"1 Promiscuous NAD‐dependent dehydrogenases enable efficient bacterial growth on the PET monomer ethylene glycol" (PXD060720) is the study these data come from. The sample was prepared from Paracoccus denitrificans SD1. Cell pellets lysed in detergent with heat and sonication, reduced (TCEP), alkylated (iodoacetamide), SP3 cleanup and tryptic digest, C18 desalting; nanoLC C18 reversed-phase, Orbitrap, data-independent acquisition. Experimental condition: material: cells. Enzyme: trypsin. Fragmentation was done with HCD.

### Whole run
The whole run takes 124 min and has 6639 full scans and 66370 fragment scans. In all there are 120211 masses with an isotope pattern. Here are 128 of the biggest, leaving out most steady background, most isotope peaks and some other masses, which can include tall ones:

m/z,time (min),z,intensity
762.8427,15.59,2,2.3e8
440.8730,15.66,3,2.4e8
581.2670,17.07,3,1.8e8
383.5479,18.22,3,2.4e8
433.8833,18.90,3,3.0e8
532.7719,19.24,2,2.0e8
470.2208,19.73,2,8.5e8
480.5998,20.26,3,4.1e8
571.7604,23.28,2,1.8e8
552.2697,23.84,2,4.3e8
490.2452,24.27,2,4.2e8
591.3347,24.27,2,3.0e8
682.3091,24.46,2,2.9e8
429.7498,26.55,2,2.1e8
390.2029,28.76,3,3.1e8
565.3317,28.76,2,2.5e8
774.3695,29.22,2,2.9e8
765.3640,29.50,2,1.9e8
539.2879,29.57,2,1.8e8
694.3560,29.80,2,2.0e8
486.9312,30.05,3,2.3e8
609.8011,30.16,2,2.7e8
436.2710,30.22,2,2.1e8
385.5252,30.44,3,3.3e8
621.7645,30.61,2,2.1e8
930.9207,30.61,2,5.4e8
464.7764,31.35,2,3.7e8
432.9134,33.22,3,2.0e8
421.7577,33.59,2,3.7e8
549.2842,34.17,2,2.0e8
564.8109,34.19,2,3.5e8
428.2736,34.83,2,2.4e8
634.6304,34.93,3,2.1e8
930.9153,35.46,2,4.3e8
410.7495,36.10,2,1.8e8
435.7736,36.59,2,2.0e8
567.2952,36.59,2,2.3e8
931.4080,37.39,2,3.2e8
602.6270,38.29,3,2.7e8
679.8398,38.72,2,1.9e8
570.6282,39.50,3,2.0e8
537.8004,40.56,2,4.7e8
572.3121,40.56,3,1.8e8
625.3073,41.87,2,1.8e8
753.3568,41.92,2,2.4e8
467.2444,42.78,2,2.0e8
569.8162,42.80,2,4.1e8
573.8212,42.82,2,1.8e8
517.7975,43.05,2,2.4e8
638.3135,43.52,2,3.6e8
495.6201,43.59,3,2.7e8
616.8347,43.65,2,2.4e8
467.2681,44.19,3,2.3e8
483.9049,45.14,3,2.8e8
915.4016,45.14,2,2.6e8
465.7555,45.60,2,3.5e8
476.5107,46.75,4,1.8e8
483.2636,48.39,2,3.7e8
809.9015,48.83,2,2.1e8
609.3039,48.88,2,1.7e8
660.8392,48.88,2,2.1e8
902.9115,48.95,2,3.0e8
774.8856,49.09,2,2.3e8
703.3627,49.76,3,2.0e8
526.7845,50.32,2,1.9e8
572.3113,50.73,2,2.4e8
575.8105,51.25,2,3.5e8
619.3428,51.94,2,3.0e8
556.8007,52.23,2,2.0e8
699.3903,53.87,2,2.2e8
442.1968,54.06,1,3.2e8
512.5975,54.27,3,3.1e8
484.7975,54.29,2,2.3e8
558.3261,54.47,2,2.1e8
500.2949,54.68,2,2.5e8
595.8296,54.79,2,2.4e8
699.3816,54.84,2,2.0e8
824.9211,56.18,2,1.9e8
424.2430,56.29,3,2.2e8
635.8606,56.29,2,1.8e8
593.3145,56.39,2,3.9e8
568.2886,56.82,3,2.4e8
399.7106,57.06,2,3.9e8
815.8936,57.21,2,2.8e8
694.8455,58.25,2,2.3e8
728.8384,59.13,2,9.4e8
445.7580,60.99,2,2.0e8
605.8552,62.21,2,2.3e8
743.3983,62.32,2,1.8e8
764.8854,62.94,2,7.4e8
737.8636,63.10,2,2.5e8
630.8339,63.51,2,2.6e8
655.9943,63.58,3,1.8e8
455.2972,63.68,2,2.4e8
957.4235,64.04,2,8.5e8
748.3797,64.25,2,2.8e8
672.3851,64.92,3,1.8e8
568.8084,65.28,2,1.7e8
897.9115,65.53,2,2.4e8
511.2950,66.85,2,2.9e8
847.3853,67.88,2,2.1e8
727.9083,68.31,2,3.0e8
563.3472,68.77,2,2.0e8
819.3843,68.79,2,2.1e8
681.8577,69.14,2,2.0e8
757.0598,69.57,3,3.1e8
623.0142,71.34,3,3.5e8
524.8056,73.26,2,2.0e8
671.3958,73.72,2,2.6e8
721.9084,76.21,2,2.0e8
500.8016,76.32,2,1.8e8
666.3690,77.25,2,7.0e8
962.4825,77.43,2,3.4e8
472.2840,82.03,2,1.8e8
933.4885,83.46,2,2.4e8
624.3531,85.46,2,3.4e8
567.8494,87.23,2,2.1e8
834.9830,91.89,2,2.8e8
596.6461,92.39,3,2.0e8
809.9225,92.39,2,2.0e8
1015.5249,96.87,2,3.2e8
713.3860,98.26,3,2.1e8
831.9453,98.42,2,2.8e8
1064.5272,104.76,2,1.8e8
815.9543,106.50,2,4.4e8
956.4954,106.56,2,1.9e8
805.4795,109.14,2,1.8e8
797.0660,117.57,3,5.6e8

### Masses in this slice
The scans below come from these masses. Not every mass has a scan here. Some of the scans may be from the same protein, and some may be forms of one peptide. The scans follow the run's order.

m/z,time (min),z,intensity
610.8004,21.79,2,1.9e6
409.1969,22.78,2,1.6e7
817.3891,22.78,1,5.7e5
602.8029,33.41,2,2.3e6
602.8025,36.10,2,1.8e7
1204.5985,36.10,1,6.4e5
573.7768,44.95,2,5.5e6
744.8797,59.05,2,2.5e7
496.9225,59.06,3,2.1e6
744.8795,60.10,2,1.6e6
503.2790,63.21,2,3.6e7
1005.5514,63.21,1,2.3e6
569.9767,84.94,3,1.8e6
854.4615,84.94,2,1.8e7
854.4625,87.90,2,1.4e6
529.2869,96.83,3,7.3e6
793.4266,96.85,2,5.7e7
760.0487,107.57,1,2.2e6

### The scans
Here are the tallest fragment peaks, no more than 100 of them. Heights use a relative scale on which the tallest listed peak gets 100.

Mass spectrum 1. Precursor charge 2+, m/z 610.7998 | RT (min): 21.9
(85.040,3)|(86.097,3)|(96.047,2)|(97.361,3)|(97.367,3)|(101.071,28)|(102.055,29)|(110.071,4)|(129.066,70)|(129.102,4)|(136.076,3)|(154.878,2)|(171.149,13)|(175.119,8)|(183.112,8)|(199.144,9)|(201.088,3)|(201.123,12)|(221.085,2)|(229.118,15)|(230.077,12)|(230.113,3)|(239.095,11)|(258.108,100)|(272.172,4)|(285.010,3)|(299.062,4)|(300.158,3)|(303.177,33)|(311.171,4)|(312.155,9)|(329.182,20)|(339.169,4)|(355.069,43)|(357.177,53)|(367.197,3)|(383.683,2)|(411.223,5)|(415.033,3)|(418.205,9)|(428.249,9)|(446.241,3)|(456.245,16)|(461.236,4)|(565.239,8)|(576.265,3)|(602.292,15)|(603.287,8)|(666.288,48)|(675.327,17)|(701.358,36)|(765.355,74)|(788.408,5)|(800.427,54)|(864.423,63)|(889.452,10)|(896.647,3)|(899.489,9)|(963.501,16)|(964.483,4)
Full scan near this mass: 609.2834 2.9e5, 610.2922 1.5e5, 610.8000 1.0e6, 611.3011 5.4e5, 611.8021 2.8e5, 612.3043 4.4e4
Peptide: GAEVVVTM[Oxidation]DGAR, probability 0.99
Protein: Amidohydrolase (Pden_3916, A1B8Y8)
Peaks accounted for: 258.108 -> b3; 765.355 -> y7; 129.066 -> b2; 864.423 -> y8; 800.427 -> y8-CH4SO; 357.177 -> b4; 666.288 -> y6; 701.358 -> y7-CH4SO; 303.177 -> y3; 102.055 -> imm(E); 101.071 -> a2; 329.182 -> a4; 456.245 -> b5; 963.501 -> y9; 602.292 -> p-NH3^2; 229.118 -> internal EV; 171.149 -> internal VV-CO; 201.123 -> internal VT; 428.249 -> a5; 199.144 -> internal VV; 899.489 -> y9-CH4SO; 418.205 -> y4; 183.112 -> internal VT-H2O; 565.239 -> y5; 175.119 -> y1; 339.169 -> b4-H2O; 201.088 -> internal AE; 300.158 -> internal AEV; 230.113 -> a3

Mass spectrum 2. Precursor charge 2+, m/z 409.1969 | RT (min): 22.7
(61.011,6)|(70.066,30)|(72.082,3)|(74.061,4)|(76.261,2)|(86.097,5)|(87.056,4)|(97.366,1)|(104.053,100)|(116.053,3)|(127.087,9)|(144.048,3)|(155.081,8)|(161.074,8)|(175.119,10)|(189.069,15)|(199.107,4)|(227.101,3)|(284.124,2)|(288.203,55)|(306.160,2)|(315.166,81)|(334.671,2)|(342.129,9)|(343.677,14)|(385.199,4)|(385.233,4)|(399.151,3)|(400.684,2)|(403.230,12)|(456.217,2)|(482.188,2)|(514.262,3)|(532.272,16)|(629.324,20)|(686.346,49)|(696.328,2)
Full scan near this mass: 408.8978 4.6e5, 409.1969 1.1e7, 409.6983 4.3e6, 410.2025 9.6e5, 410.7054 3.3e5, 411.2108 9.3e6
Peptide: MGPEDIR, probability 0.99
Protein: Amidohydrolase (Pden_3916, A1B8Y8)
Peaks accounted for: 104.053 -> imm(M); 315.166 -> y5^2; 288.203 -> y2; 686.346 -> y6; 70.066 -> imm(P); 629.324 -> y5; 532.272 -> y4; 189.069 -> b2; 343.677 -> y6^2; 403.230 -> y3; 175.119 -> y1; 342.129 -> internal PED; 127.087 -> internal GP-CO; 161.074 -> a2; 155.081 -> internal GP; 86.097 -> imm(L/I); 199.107 -> internal PE-CO; 514.262 -> y4-H2O; 227.101 -> internal PE; 399.151 -> internal GPED; 400.684 -> p-NH3^2; 306.160 -> y5-H2O^2; 334.671 -> y6-H2O^2; 284.124 -> internal GPE

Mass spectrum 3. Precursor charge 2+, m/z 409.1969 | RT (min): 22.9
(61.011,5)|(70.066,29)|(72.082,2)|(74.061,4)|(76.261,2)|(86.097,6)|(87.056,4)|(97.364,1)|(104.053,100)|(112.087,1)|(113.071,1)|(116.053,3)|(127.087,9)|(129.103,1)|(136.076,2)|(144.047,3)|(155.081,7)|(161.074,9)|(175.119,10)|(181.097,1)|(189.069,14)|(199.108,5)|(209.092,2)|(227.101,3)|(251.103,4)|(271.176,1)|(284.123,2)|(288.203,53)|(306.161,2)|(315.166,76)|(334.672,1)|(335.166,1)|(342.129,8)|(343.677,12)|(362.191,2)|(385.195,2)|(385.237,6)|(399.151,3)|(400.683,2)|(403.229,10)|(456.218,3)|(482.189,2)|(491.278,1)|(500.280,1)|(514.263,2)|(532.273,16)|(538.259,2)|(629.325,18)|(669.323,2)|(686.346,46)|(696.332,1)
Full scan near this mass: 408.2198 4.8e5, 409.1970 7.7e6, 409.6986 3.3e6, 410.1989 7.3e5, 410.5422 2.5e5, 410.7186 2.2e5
The same precursor as scan 2 and at about the same time. The peaks in common include that scan's y1, y2, y3, y4, y5, y5^2, y6 and y6^2.
Peptide: MGPEDIR, probability 0.99
Protein: Amidohydrolase (Pden_3916, A1B8Y8)
Peaks accounted for: 104.053 -> imm(M); 315.166 -> y5^2; 288.203 -> y2; 686.346 -> y6; 70.066 -> imm(P); 629.325 -> y5; 532.273 -> y4; 189.069 -> b2; 343.677 -> y6^2; 175.119 -> y1; 403.229 -> y3; 127.087 -> internal GP-CO; 161.074 -> a2; 342.129 -> internal PED; 155.081 -> internal GP; 86.097 -> imm(L/I); 199.108 -> internal PE-CO; 227.101 -> internal PE; 399.151 -> internal GPED; 306.161 -> y5-H2O^2; 400.683 -> p-NH3^2; 669.323 -> y6-NH3; 514.263 -> y4-H2O; 209.092 -> internal PE-H2O; 284.123 -> internal GPE; 335.166 -> y6-NH3^2; 334.672 -> y6-H2O^2; 271.176 -> y2-NH3; 112.087 -> imm(R-NH3)

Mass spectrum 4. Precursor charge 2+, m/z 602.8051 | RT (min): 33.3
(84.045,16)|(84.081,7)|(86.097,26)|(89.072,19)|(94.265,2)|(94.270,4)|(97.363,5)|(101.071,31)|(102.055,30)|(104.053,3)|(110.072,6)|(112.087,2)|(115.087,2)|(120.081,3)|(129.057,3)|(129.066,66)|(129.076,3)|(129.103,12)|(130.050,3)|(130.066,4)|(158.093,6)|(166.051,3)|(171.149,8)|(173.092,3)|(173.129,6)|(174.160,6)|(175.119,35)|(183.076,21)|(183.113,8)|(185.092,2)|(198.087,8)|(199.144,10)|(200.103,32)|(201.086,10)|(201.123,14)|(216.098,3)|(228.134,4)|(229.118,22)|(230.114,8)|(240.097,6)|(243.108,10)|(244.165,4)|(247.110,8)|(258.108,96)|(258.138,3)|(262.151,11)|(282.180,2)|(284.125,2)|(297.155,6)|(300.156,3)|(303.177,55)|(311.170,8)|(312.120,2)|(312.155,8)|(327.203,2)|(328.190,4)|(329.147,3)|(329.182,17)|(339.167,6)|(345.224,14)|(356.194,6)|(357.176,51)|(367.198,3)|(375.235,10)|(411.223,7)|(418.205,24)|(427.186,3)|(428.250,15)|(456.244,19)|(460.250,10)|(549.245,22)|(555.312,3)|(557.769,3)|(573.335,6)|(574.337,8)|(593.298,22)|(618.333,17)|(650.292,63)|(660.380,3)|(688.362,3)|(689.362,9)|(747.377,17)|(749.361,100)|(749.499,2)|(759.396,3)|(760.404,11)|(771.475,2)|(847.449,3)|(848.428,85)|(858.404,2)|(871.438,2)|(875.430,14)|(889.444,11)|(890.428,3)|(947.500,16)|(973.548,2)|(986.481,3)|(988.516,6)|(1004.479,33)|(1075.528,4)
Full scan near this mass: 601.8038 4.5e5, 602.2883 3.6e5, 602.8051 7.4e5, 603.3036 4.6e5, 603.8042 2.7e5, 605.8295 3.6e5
Relative to scan 1, the neutral mass is about 15.99 Da lighter. Recurring here: scan 1's b2, b3, b4, b5, y1, y3 and y4. Moved by the same mass: that scan's y5 to 549.245, y6 to 650.292, y7 to 749.361, y8 to 848.428, y9 to 947.500.
Peptide: GAEVVVTMDGAR, probability 0.99
Protein: Amidohydrolase (Pden_3916, A1B8Y8)
Peaks accounted for: 749.361 -> y7; 258.108 -> b3; 848.428 -> y8; 129.066 -> b2; 650.292 -> y6; 303.177 -> y3; 357.176 -> b4; 175.119 -> y1; 101.071 -> a2; 102.055 -> imm(E); 418.205 -> y4; 229.118 -> internal EV; 549.245 -> y5; 183.076 -> internal AE-H2O; 456.244 -> b5; 329.182 -> a4; 947.500 -> y9; 84.045 -> imm(E-H2O); 428.250 -> a5; 201.123 -> internal VT; 199.144 -> internal VV; 201.086 -> internal AE; 230.114 -> a3; 171.149 -> internal VV-CO; 183.113 -> internal VT-H2O; 173.129 -> internal VT-CO; 339.167 -> b4-H2O; 158.093 -> y1-NH3; 240.097 -> b3-H2O; 300.156 -> internal AEV; 173.092 -> internal AE-CO; 555.312 -> b6; 104.053 -> imm(M); 112.087 -> imm(R-NH3)

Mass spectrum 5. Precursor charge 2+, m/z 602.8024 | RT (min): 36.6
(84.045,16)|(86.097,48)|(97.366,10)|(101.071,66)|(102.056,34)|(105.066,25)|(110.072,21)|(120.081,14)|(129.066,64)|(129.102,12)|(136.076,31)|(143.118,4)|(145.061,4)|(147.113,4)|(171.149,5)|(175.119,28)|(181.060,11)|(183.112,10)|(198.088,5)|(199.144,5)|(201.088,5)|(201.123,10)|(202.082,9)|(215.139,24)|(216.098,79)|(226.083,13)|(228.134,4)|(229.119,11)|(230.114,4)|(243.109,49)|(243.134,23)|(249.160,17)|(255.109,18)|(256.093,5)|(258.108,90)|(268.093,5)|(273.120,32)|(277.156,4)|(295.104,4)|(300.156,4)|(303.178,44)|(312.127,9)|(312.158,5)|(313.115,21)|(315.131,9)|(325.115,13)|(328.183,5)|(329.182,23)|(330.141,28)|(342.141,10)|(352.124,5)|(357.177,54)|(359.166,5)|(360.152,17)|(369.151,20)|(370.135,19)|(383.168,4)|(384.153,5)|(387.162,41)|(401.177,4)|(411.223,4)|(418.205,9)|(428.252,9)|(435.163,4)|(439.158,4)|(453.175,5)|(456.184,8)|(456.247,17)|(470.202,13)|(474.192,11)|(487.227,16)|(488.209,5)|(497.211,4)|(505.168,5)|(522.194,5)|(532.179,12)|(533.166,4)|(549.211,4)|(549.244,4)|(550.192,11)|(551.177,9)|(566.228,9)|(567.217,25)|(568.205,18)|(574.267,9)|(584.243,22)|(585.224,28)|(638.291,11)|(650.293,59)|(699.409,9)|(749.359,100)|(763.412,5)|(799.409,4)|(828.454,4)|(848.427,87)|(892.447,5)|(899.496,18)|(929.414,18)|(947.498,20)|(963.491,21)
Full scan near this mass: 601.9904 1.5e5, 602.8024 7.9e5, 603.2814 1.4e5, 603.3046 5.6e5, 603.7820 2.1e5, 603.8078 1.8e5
The same precursor as scan 4, but 3 min later. Shared peaks include that scan's y1, y3, y4, y5, y6, y7, y8 and y9.
Peptide: GAEVVVTMDGAR, probability 0.99
Protein: Amidohydrolase (Pden_3916, A1B8Y8)
Peaks accounted for: 749.359 -> y7; 258.108 -> b3; 848.427 -> y8; 101.071 -> a2; 129.066 -> b2; 650.293 -> y6; 357.177 -> b4; 303.178 -> y3; 102.056 -> imm(E); 175.119 -> y1; 329.182 -> a4; 947.498 -> y9; 456.247 -> b5; 84.045 -> imm(E-H2O); 418.205 -> y4; 428.252 -> a5; 549.244 -> y5; 300.156 -> internal AEV; 401.177 -> y4-NH3; 230.114 -> a3

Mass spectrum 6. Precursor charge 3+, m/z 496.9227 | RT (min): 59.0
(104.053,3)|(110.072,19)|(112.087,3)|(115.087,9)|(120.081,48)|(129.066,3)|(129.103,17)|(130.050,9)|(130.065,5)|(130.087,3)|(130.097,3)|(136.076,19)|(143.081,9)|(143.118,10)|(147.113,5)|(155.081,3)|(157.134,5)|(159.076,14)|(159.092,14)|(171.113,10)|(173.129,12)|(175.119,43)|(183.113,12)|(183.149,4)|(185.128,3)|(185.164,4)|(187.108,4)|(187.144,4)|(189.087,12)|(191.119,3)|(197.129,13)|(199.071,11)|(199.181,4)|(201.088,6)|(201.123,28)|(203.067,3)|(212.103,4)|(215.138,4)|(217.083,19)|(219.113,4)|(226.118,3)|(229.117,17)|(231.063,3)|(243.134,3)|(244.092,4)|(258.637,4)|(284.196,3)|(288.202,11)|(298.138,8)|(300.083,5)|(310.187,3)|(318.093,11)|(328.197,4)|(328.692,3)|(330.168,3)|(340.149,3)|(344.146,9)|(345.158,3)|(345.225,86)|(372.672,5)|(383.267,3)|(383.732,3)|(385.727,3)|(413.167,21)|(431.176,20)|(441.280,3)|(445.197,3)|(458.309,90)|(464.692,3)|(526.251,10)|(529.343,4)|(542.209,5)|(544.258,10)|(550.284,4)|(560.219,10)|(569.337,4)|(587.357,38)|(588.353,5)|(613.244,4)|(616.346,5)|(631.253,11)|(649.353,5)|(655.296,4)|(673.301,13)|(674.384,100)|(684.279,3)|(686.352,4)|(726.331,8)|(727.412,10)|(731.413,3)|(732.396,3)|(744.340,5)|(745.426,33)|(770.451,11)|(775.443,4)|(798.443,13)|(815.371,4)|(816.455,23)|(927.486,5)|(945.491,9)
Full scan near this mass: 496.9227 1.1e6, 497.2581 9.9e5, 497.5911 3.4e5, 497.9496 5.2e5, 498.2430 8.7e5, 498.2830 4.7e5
Peptide: LDDSIEAASEIGIR, probability 0.99
Protein: Amidohydrolase (Pden_3916, A1B8Y8)
Peaks accounted for: 674.384 -> y6; 458.309 -> y4; 345.225 -> y3; 175.119 -> y1; 587.357 -> y5; 745.426 -> y7; 201.123 -> a2; 816.455 -> y8; 413.167 -> b4-H2O; 431.176 -> b4; 217.083 -> internal SE; 229.117 -> b2; 159.076 -> internal AS; 798.443 -> y8-H2O; 673.301 -> b6; 189.087 -> internal SE-CO; 199.071 -> internal SE-H2O; 318.093 -> internal DDS; 288.202 -> y2; 544.258 -> b5; 143.118 -> internal IG-CO; 171.113 -> internal IG; 727.412 -> y7-H2O; 526.251 -> b5-H2O; 945.491 -> y9; 344.146 -> b3; 143.081 -> internal AA; 115.087 -> internal AA-CO; 726.331 -> b7-H2O; 201.088 -> internal EA; 744.340 -> b7; 300.083 -> internal DDS-H2O; 927.486 -> y9-H2O; 215.138 -> internal IE-CO; 655.296 -> b6-H2O; 569.337 -> y5-H2O; 328.197 -> y3-NH3; 815.371 -> b8; 112.087 -> imm(R-NH3); 231.063 -> internal DD; 328.692 -> y6-H2O^2; 243.134 -> internal IE; 203.067 -> internal DS; 441.280 -> y4-NH3; 284.196 -> internal IGI

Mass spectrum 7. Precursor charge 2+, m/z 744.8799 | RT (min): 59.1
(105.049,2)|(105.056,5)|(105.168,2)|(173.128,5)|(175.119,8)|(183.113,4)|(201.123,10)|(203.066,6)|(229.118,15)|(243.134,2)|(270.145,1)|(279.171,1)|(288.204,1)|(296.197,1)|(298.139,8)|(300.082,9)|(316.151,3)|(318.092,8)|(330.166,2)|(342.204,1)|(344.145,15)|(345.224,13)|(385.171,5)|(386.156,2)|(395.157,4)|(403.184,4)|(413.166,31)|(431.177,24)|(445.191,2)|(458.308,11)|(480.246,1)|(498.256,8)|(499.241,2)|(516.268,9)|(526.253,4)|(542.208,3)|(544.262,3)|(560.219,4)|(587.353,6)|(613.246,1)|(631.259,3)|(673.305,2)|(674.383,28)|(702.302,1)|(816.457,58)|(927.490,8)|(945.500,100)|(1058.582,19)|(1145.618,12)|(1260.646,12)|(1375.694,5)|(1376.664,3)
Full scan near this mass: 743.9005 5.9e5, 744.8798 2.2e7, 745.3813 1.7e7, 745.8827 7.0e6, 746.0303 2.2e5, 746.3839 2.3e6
The same neutral mass as scan 6, at another charge and at about the same time. The peaks in common include that scan's y1, y2, y3, y4, y5, y6, y8 and y9.
Peptide: LDDSIEAASEIGIR, probability 0.99
Protein: Amidohydrolase (Pden_3916, A1B8Y8)
Peaks accounted for: 945.500 -> y9; 816.457 -> y8; 413.166 -> b4-H2O; 674.383 -> y6; 431.177 -> b4; 1058.582 -> y10; 344.145 -> b3; 229.118 -> b2; 345.224 -> y3; 1260.646 -> y12; 1145.618 -> y11; 458.308 -> y4; 201.123 -> a2; 516.268 -> a5; 300.082 -> internal DDS-H2O; 175.119 -> y1; 927.490 -> y9-H2O; 318.092 -> internal DDS; 203.066 -> internal DS; 587.353 -> y5; 526.253 -> b5-H2O; 403.184 -> a4; 316.151 -> a3; 544.262 -> b5; 243.134 -> internal IE; 445.191 -> internal DSIE; 330.166 -> internal SIE; 673.305 -> b6; 288.204 -> y2

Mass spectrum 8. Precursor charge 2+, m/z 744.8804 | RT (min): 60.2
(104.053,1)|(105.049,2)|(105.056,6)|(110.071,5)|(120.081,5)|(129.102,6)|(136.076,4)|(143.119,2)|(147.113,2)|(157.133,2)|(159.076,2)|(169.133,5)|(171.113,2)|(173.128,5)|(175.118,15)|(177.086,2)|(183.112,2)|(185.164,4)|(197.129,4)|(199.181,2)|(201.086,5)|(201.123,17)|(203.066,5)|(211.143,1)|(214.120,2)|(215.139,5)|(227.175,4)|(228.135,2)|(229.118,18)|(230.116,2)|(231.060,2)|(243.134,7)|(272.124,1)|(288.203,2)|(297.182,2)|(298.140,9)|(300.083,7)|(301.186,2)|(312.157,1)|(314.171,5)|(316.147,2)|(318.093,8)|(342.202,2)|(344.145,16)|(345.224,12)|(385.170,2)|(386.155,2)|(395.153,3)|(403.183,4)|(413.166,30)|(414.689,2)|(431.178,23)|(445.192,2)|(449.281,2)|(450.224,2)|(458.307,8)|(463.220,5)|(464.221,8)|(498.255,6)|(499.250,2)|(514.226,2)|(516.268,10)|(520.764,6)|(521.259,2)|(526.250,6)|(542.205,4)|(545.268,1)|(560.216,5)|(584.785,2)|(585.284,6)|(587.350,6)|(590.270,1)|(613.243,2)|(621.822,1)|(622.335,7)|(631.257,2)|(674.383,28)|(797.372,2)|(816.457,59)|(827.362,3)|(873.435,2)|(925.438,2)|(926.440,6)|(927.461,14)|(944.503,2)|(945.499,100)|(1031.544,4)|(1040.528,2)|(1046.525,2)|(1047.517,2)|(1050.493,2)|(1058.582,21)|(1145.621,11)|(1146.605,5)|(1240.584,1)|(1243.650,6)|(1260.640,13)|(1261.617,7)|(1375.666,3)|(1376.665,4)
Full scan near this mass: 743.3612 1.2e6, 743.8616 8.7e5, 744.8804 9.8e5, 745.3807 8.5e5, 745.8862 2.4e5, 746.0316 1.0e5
The same neutral mass as scan 6, in a different charge state. Shared peaks include scan 6's y1, y2, y3, y4, y5, y6, y8 and y9.
Peptide: LDDSIEAASEIGIR, probability 0.99
Protein: Amidohydrolase (Pden_3916, A1B8Y8)
Peaks accounted for: 945.499 -> y9; 816.457 -> y8; 413.166 -> b4-H2O; 674.383 -> y6; 431.178 -> b4; 1058.582 -> y10; 229.118 -> b2; 201.123 -> a2; 344.145 -> b3; 175.118 -> y1; 1260.640 -> y12; 345.224 -> y3; 1145.621 -> y11; 458.307 -> y4; 318.093 -> internal DDS; 243.134 -> internal IE; 300.083 -> internal DDS-H2O; 587.350 -> y5; 526.250 -> b5-H2O; 203.066 -> internal DS; 201.086 -> internal EA; 314.171 -> internal IEA; 215.139 -> internal IE-CO; 403.183 -> a4; 1376.665 -> y13 iso1; 1375.666 -> y13; 288.203 -> y2; 159.076 -> internal AS; 316.147 -> a3; 171.113 -> internal IG; 445.192 -> internal DSIE; 797.372 -> b8-H2O; 231.060 -> internal DD; 143.119 -> internal IG-CO; 272.124 -> internal EAA; 621.822 -> y12-H2O^2

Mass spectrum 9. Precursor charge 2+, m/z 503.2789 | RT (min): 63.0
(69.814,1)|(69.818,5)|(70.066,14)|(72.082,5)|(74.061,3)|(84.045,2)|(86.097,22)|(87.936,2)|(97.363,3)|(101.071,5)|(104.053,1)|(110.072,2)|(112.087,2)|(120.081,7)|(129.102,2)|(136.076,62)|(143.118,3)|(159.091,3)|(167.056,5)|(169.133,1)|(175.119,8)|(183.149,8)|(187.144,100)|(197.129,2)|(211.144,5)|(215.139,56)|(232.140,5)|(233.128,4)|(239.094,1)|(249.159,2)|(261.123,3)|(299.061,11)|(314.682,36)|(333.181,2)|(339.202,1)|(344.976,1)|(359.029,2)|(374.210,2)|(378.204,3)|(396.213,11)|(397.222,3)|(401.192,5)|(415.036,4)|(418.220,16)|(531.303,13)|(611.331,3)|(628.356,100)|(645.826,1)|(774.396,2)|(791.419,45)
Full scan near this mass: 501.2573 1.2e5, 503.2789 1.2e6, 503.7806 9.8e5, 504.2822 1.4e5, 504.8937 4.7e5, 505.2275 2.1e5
Peptide: TLYPIWGR, probability 0.99
Protein: Amidohydrolase (Pden_3916, A1B8Y8)
Peaks accounted for: 187.144 -> a2; 628.356 -> y5; 136.076 -> imm(Y); 215.139 -> b2; 791.419 -> y6; 314.682 -> y5^2; 86.097 -> imm(L/I); 418.220 -> y3; 70.066 -> imm(P); 531.303 -> y4; 396.213 -> y6^2; 183.149 -> internal PI-CO; 175.119 -> y1; 211.144 -> internal PI; 401.192 -> y3-NH3; 232.140 -> y2; 233.128 -> internal YP-CO; 261.123 -> internal YP; 611.331 -> y5-NH3; 74.061 -> a1; 159.091 -> imm(W); 397.222 -> internal PIW; 378.204 -> b3; 374.210 -> internal LYP; 112.087 -> imm(R-NH3); 774.396 -> y6-NH3; 197.129 -> b2-H2O

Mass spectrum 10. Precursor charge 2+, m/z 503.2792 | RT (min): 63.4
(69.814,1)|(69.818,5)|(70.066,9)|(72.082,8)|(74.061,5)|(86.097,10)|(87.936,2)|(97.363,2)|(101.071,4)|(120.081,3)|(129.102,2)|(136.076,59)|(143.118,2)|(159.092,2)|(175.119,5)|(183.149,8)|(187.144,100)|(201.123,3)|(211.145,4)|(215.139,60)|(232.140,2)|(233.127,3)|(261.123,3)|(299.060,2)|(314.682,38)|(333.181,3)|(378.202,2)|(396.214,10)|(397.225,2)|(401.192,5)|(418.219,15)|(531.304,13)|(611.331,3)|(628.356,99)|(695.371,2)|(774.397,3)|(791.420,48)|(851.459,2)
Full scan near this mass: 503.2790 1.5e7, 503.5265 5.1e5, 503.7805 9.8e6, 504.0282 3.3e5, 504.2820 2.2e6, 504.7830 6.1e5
Same precursor as scan 9 and at about the same time. Shared peaks include that scan's y1, y2, y3, y4, y5, y5^2, y6 and y6^2.
Peptide: TLYPIWGR, probability 0.99
Protein: Amidohydrolase (Pden_3916, A1B8Y8)
Peaks accounted for: 187.144 -> a2; 628.356 -> y5; 215.139 -> b2; 136.076 -> imm(Y); 791.420 -> y6; 314.682 -> y5^2; 418.219 -> y3; 531.304 -> y4; 86.097 -> imm(L/I); 396.214 -> y6^2; 70.066 -> imm(P); 183.149 -> internal PI-CO; 175.119 -> y1; 74.061 -> a1; 401.192 -> y3-NH3; 211.145 -> internal PI; 261.123 -> internal YP; 233.127 -> internal YP-CO; 611.331 -> y5-NH3; 774.397 -> y6-NH3; 378.202 -> b3; 232.140 -> y2; 397.225 -> internal PIW; 159.092 -> imm(W)

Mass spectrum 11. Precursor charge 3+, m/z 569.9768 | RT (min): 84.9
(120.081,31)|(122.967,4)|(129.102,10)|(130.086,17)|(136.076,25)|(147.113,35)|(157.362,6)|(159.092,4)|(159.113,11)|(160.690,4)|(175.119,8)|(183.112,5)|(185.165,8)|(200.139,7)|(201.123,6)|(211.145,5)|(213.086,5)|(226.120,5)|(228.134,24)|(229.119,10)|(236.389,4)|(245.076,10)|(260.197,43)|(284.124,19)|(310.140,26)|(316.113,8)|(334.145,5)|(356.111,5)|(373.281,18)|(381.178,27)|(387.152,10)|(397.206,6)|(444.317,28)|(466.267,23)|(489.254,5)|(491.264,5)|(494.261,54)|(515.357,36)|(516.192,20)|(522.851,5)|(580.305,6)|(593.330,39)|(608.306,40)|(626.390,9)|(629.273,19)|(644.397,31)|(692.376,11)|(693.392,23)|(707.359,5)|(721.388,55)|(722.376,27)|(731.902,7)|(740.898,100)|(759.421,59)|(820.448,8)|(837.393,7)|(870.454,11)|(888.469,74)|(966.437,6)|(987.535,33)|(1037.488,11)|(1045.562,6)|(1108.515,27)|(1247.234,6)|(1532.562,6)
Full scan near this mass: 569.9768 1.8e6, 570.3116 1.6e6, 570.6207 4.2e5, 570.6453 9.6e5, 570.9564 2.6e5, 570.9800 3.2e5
Peptide: GGLPPDALVEDEAAILK, probability 0.99
Protein: Amidohydrolase (Pden_3916, A1B8Y8)
Peaks accounted for: 740.898 -> y14^2; 888.469 -> y8; 759.421 -> y7; 721.388 -> b8; 494.261 -> internal PPDAL; 260.197 -> y2; 608.306 -> b7; 593.330 -> internal PPDALV; 515.357 -> y5; 147.113 -> y1; 987.535 -> y9; 644.397 -> y6; 444.317 -> y4; 381.178 -> internal PPDA; 310.140 -> internal PPD; 228.134 -> b3; 693.392 -> a8; 284.124 -> internal PDA; 373.281 -> y3; 130.086 -> y1-NH3; 692.376 -> y13^2; 870.454 -> y8-H2O; 245.076 -> internal ED; 229.119 -> internal VE; 387.152 -> internal DEAA; 129.102 -> y1-H2O; 626.390 -> y6-H2O; 820.448 -> b9; 316.113 -> internal DEA; 200.139 -> a3; 580.305 -> a7; 201.123 -> internal VE-CO; 397.206 -> internal PDAL; 213.086 -> internal PD; 211.145 -> internal LP

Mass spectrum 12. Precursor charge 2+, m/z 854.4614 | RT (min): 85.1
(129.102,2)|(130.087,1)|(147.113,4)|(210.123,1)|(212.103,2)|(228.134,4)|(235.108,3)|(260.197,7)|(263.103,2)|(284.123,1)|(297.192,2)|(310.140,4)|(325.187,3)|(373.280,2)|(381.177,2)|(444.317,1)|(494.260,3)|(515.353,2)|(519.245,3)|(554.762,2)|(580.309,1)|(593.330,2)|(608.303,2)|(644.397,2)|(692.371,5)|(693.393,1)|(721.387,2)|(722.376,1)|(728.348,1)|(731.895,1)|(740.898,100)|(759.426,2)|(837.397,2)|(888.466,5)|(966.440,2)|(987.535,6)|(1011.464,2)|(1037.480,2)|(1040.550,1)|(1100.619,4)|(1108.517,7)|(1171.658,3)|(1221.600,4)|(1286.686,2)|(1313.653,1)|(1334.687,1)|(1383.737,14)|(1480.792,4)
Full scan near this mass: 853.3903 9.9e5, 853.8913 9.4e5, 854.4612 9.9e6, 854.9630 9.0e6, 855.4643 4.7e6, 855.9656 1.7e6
Same neutral mass as scan 11, at another charge and at about the same time. The peaks in common include scan 11's y4, y5, y6, y7, y8, y9, y13^2 and y14^2.
Peptide: GGLPPDALVEDEAAILK, probability 0.99
Protein: Amidohydrolase (Pden_3916, A1B8Y8)
Peaks accounted for: 740.898 -> y14^2; 1383.737 -> y13; 260.197 -> y2; 987.535 -> y9; 692.371 -> y13^2; 888.466 -> y8; 147.113 -> y1; 1100.619 -> y10; 1480.792 -> y14; 310.140 -> internal PPD; 228.134 -> b3; 494.260 -> internal PPDAL; 1171.658 -> y11; 325.187 -> b4; 297.192 -> a4; 593.330 -> internal PPDALV; 644.397 -> y6; 1286.686 -> y12; 608.303 -> b7; 129.102 -> y1-H2O; 381.177 -> internal PPDA; 373.280 -> y3; 721.387 -> b8; 759.426 -> y7; 515.353 -> y5; 130.087 -> y1-NH3; 580.309 -> a7; 284.123 -> internal PDA; 444.317 -> y4; 731.895 -> y14-H2O^2; 693.393 -> a8; 210.123 -> b3-H2O

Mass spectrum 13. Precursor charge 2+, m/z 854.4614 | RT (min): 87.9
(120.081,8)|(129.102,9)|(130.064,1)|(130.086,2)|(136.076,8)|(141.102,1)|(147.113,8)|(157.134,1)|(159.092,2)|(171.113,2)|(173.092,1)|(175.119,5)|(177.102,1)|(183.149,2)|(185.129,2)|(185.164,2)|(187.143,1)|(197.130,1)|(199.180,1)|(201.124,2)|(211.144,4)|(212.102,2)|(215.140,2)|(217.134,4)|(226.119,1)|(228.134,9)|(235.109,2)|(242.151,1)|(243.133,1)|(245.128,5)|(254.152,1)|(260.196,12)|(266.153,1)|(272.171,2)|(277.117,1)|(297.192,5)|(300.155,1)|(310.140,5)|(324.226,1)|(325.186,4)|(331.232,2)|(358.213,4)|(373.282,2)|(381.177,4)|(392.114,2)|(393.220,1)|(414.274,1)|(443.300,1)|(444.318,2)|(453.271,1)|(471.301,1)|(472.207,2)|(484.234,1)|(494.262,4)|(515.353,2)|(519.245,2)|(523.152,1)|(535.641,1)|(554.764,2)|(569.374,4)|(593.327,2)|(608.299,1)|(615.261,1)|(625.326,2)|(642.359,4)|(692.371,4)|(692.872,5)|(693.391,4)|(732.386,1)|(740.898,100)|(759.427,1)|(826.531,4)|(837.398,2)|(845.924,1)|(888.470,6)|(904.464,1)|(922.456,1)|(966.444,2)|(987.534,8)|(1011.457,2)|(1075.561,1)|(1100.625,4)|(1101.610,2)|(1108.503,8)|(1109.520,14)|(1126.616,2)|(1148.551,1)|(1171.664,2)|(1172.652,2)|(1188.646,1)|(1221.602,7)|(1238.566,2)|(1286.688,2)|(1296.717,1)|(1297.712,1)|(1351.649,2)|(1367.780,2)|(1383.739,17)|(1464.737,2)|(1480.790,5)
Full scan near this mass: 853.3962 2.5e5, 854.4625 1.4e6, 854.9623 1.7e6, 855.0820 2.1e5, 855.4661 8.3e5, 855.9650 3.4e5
The same precursor as scan 12, but 3 min later. The peaks in common include scan 12's y9, y10, y11, y12, y13, y13^2, y14 and y14^2.
Peptide: GGLPPDALVEDEAAILK, probability 0.99
Protein: Amidohydrolase (Pden_3916, A1B8Y8)
Peaks accounted for: 740.898 -> y14^2; 1383.739 -> y13; 260.196 -> y2; 129.102 -> y1-H2O; 228.134 -> b3; 987.534 -> y9; 147.113 -> y1; 888.470 -> y8; 310.140 -> internal PPD; 1480.790 -> y14; 692.872 -> y13^2 iso1; 297.192 -> a4; 692.371 -> y13^2; 211.144 -> internal LP; 494.262 -> y9^2; 325.186 -> b4; 1100.625 -> y10; 381.177 -> internal PPDA; 183.149 -> internal LP-CO; 185.129 -> internal AL; 1171.664 -> y11; 593.327 -> internal PPDALV; 515.353 -> y5; 130.086 -> y1-NH3; 444.318 -> y4; 171.113 -> internal GL; 1286.688 -> y12; 373.282 -> y3; 759.427 -> y7; 608.299 -> b7; 732.386 -> y14-NH3^2; 300.155 -> internal DAL; 157.134 -> internal AL-CO
Probable co-eluting peptide: FPLLEPEEEYMLAK/2 at m/z 854.93, with 245.128 -> b2; 331.232 -> y3; 358.213 -> b3; 1109.520 -> y9; 1238.566 -> y10; 1351.649 -> y11; 1464.737 -> y12

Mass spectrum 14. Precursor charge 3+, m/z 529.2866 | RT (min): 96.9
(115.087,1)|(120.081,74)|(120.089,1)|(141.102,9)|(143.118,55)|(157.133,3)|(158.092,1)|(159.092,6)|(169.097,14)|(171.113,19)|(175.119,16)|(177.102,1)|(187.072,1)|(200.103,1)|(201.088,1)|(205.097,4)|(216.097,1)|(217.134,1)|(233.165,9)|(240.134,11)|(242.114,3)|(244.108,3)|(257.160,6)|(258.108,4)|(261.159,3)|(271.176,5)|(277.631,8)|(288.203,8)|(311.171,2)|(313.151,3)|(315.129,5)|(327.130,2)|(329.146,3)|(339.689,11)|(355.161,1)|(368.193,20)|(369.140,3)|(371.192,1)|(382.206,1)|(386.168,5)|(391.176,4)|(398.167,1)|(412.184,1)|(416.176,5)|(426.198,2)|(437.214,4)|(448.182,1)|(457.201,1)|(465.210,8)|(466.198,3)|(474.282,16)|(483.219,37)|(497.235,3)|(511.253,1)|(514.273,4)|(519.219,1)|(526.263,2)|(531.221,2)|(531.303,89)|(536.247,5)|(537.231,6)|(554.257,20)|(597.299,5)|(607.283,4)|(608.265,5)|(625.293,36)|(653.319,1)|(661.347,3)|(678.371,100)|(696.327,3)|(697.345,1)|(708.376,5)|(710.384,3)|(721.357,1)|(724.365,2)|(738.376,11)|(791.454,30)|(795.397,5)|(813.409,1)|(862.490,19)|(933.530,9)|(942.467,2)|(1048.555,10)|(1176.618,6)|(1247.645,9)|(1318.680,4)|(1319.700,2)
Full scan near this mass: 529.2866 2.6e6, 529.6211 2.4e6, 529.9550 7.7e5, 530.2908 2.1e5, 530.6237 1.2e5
Peptide: AVPAAQDAALFGWLR, probability 0.99
Protein: Amidohydrolase (Pden_3916, A1B8Y8)
Peaks accounted for: 678.371 -> y5; 531.303 -> y4; 120.081 -> imm(F); 143.118 -> a2; 483.219 -> internal PAAQD; 791.454 -> y6; 368.193 -> internal PAAQ; 554.257 -> internal PAAQDA; 171.113 -> b2; 862.490 -> y7; 474.282 -> y3; 175.119 -> y1; 169.097 -> internal PA; 240.134 -> internal PAA; 339.689 -> y5^2; 1048.555 -> y9; 933.530 -> y8; 141.102 -> internal PA-CO; 1247.645 -> y11; 233.165 -> internal LF-CO; 288.203 -> y2; 159.092 -> imm(W); 1176.618 -> y10; 708.376 -> y13^2; 271.176 -> y2-NH3; 795.397 -> b9; 386.168 -> internal AAQD; 315.129 -> internal AQD; 1318.680 -> y12; 205.097 -> internal FG; 514.273 -> y4-NH3; 258.108 -> internal DAA; 391.176 -> internal FGW; 661.347 -> y5-NH3; 261.159 -> internal LF; 244.108 -> internal GW; 724.365 -> b8; 200.103 -> internal AQ; 158.092 -> y1-NH3; 653.319 -> b7; 177.102 -> internal FG-CO; 371.192 -> internal DAAL; 187.072 -> internal DA

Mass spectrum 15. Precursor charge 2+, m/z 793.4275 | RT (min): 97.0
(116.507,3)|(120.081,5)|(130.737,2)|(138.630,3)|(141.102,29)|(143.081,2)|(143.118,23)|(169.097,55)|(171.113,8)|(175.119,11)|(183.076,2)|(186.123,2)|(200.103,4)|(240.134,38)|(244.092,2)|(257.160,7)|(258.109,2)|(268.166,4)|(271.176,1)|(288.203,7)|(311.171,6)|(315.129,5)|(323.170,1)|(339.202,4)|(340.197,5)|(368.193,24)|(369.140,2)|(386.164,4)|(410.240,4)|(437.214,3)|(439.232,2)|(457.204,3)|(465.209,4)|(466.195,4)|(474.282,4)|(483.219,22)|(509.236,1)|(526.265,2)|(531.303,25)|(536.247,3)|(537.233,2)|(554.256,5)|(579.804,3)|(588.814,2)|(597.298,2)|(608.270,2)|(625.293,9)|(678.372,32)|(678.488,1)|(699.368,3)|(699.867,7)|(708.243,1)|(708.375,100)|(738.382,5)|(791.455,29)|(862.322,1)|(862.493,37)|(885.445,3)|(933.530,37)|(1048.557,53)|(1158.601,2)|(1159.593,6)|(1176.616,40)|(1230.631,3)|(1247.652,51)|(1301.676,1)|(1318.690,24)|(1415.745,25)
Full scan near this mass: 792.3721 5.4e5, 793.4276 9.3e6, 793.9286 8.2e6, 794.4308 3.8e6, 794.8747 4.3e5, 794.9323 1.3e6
The same neutral mass as scan 14, in a different charge state and at about the same time. The peaks in common include that scan's y6, y7, y8, y9, y10, y11, y12 and y13^2.
Peptide: AVPAAQDAALFGWLR, probability 0.99
Protein: Amidohydrolase (Pden_3916, A1B8Y8)
Peaks accounted for: 708.375 -> y13^2; 169.097 -> internal PA; 1048.557 -> y9; 1247.652 -> y11; 1176.616 -> y10; 240.134 -> internal PAA; 933.530 -> y8; 862.493 -> y7; 678.372 -> y5; 141.102 -> internal PA-CO; 791.455 -> y6; 531.303 -> y4; 1415.745 -> y13; 368.193 -> internal PAAQ; 1318.690 -> y12; 143.118 -> a2; 483.219 -> internal PAAQD; 175.119 -> y1; 171.113 -> b2; 699.867 -> y13-NH3^2; 288.203 -> y2; 1159.593 -> y10-NH3; 315.129 -> internal AQD; 554.256 -> internal PAAQDA; 120.081 -> imm(F); 474.282 -> y3; 386.164 -> internal AAQD; 268.166 -> b3; 200.103 -> internal AQ; 339.202 -> b4; 410.240 -> b5; 699.368 -> y13-H2O^2; 1230.631 -> y11-NH3; 579.804 -> y10-H2O^2; 258.109 -> internal DAA; 1158.601 -> y10-H2O; 244.092 -> internal QD; 588.814 -> y10^2; 143.081 -> internal AA; 271.176 -> y2-NH3

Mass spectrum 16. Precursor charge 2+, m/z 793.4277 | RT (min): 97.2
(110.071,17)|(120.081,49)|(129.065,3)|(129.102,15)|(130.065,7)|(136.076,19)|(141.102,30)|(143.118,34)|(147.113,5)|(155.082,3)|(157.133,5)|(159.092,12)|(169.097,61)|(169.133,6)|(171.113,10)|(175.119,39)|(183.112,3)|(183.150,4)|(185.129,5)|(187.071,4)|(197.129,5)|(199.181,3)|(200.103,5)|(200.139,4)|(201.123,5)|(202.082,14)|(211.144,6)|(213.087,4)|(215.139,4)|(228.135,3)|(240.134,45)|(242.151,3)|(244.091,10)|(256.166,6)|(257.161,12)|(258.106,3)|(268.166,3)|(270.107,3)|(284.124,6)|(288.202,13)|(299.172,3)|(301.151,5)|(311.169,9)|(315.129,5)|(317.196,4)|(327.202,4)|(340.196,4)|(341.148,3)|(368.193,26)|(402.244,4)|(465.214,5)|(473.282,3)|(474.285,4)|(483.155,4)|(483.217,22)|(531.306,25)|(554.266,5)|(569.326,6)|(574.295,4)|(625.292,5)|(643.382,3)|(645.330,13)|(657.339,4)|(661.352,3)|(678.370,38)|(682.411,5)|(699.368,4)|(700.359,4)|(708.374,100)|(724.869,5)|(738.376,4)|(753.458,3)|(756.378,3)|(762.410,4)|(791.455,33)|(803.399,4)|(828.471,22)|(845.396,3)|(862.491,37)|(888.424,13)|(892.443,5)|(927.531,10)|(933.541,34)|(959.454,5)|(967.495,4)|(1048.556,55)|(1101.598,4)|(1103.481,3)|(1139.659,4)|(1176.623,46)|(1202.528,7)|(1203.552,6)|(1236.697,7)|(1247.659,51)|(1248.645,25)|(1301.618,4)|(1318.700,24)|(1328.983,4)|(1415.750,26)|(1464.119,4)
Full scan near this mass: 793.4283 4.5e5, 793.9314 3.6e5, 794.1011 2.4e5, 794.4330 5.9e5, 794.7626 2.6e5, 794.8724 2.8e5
The same precursor as scan 15 and at about the same time. Recurring here: that scan's y7, y8, y9, y10, y11, y12, y13 and y13^2.
Peptide: AVPAAQDAALFGWLR, probability 0.99
Protein: Amidohydrolase (Pden_3916, A1B8Y8)
Peaks accounted for: 708.374 -> y13^2; 169.097 -> internal PA; 1048.556 -> y9; 1247.659 -> y11; 120.081 -> imm(F); 1176.623 -> y10; 240.134 -> internal PAA; 175.119 -> y1; 678.370 -> y5; 862.491 -> y7; 933.541 -> y8; 143.118 -> a2; 791.455 -> y6; 141.102 -> internal PA-CO; 1415.750 -> y13; 368.193 -> internal PAAQ; 531.306 -> y4; 1318.700 -> y12; 483.217 -> internal PAAQD; 288.202 -> y2; 159.092 -> imm(W); 244.091 -> internal QD; 171.113 -> b2; 169.133 -> internal VP-CO; 256.166 -> internal AAL; 315.129 -> internal AQD; 185.129 -> internal AL; 197.129 -> internal VP; 157.133 -> internal AL-CO; 200.103 -> internal AQ; 474.285 -> y3; 187.071 -> internal DA; 699.368 -> y13-H2O^2; 268.166 -> b3; 661.352 -> y5-NH3

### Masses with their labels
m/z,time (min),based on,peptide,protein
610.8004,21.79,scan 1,GAEVVVTM[Oxidation]DGAR,Amidohydrolase (A1B8Y8)
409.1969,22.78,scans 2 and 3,MGPEDIR,Amidohydrolase (A1B8Y8)
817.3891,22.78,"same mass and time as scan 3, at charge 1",MGPEDIR,Amidohydrolase (A1B8Y8)
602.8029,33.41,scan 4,GAEVVVTMDGAR,Amidohydrolase (A1B8Y8)
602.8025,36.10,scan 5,GAEVVVTMDGAR,Amidohydrolase (A1B8Y8)
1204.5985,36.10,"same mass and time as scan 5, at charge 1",GAEVVVTMDGAR,Amidohydrolase (A1B8Y8)
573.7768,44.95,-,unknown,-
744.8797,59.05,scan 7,LDDSIEAASEIGIR,Amidohydrolase (A1B8Y8)
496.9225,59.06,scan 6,LDDSIEAASEIGIR,Amidohydrolase (A1B8Y8)
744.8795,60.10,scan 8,LDDSIEAASEIGIR,Amidohydrolase (A1B8Y8)
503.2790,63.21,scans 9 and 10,TLYPIWGR,Amidohydrolase (A1B8Y8)
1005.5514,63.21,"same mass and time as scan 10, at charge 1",TLYPIWGR,Amidohydrolase (A1B8Y8)
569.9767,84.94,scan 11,GGLPPDALVEDEAAILK,Amidohydrolase (A1B8Y8)
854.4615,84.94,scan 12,GGLPPDALVEDEAAILK,Amidohydrolase (A1B8Y8)
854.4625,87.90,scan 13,GGLPPDALVEDEAAILK,Amidohydrolase (A1B8Y8)
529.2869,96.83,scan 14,AVPAAQDAALFGWLR,Amidohydrolase (A1B8Y8)
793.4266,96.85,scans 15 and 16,AVPAAQDAALFGWLR,Amidohydrolase (A1B8Y8)
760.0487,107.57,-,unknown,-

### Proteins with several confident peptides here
- Scans 1, 2, 3, 4, 5, 6, 7, 8, 9, 10, 11, 12, 13, 14, 15 and 16: 6 peptides of Amidohydrolase (Pden_3916, A1B8Y8). These scans cover residues 9-20, 75-104, 135-148 and 163-179 of its 447 residues.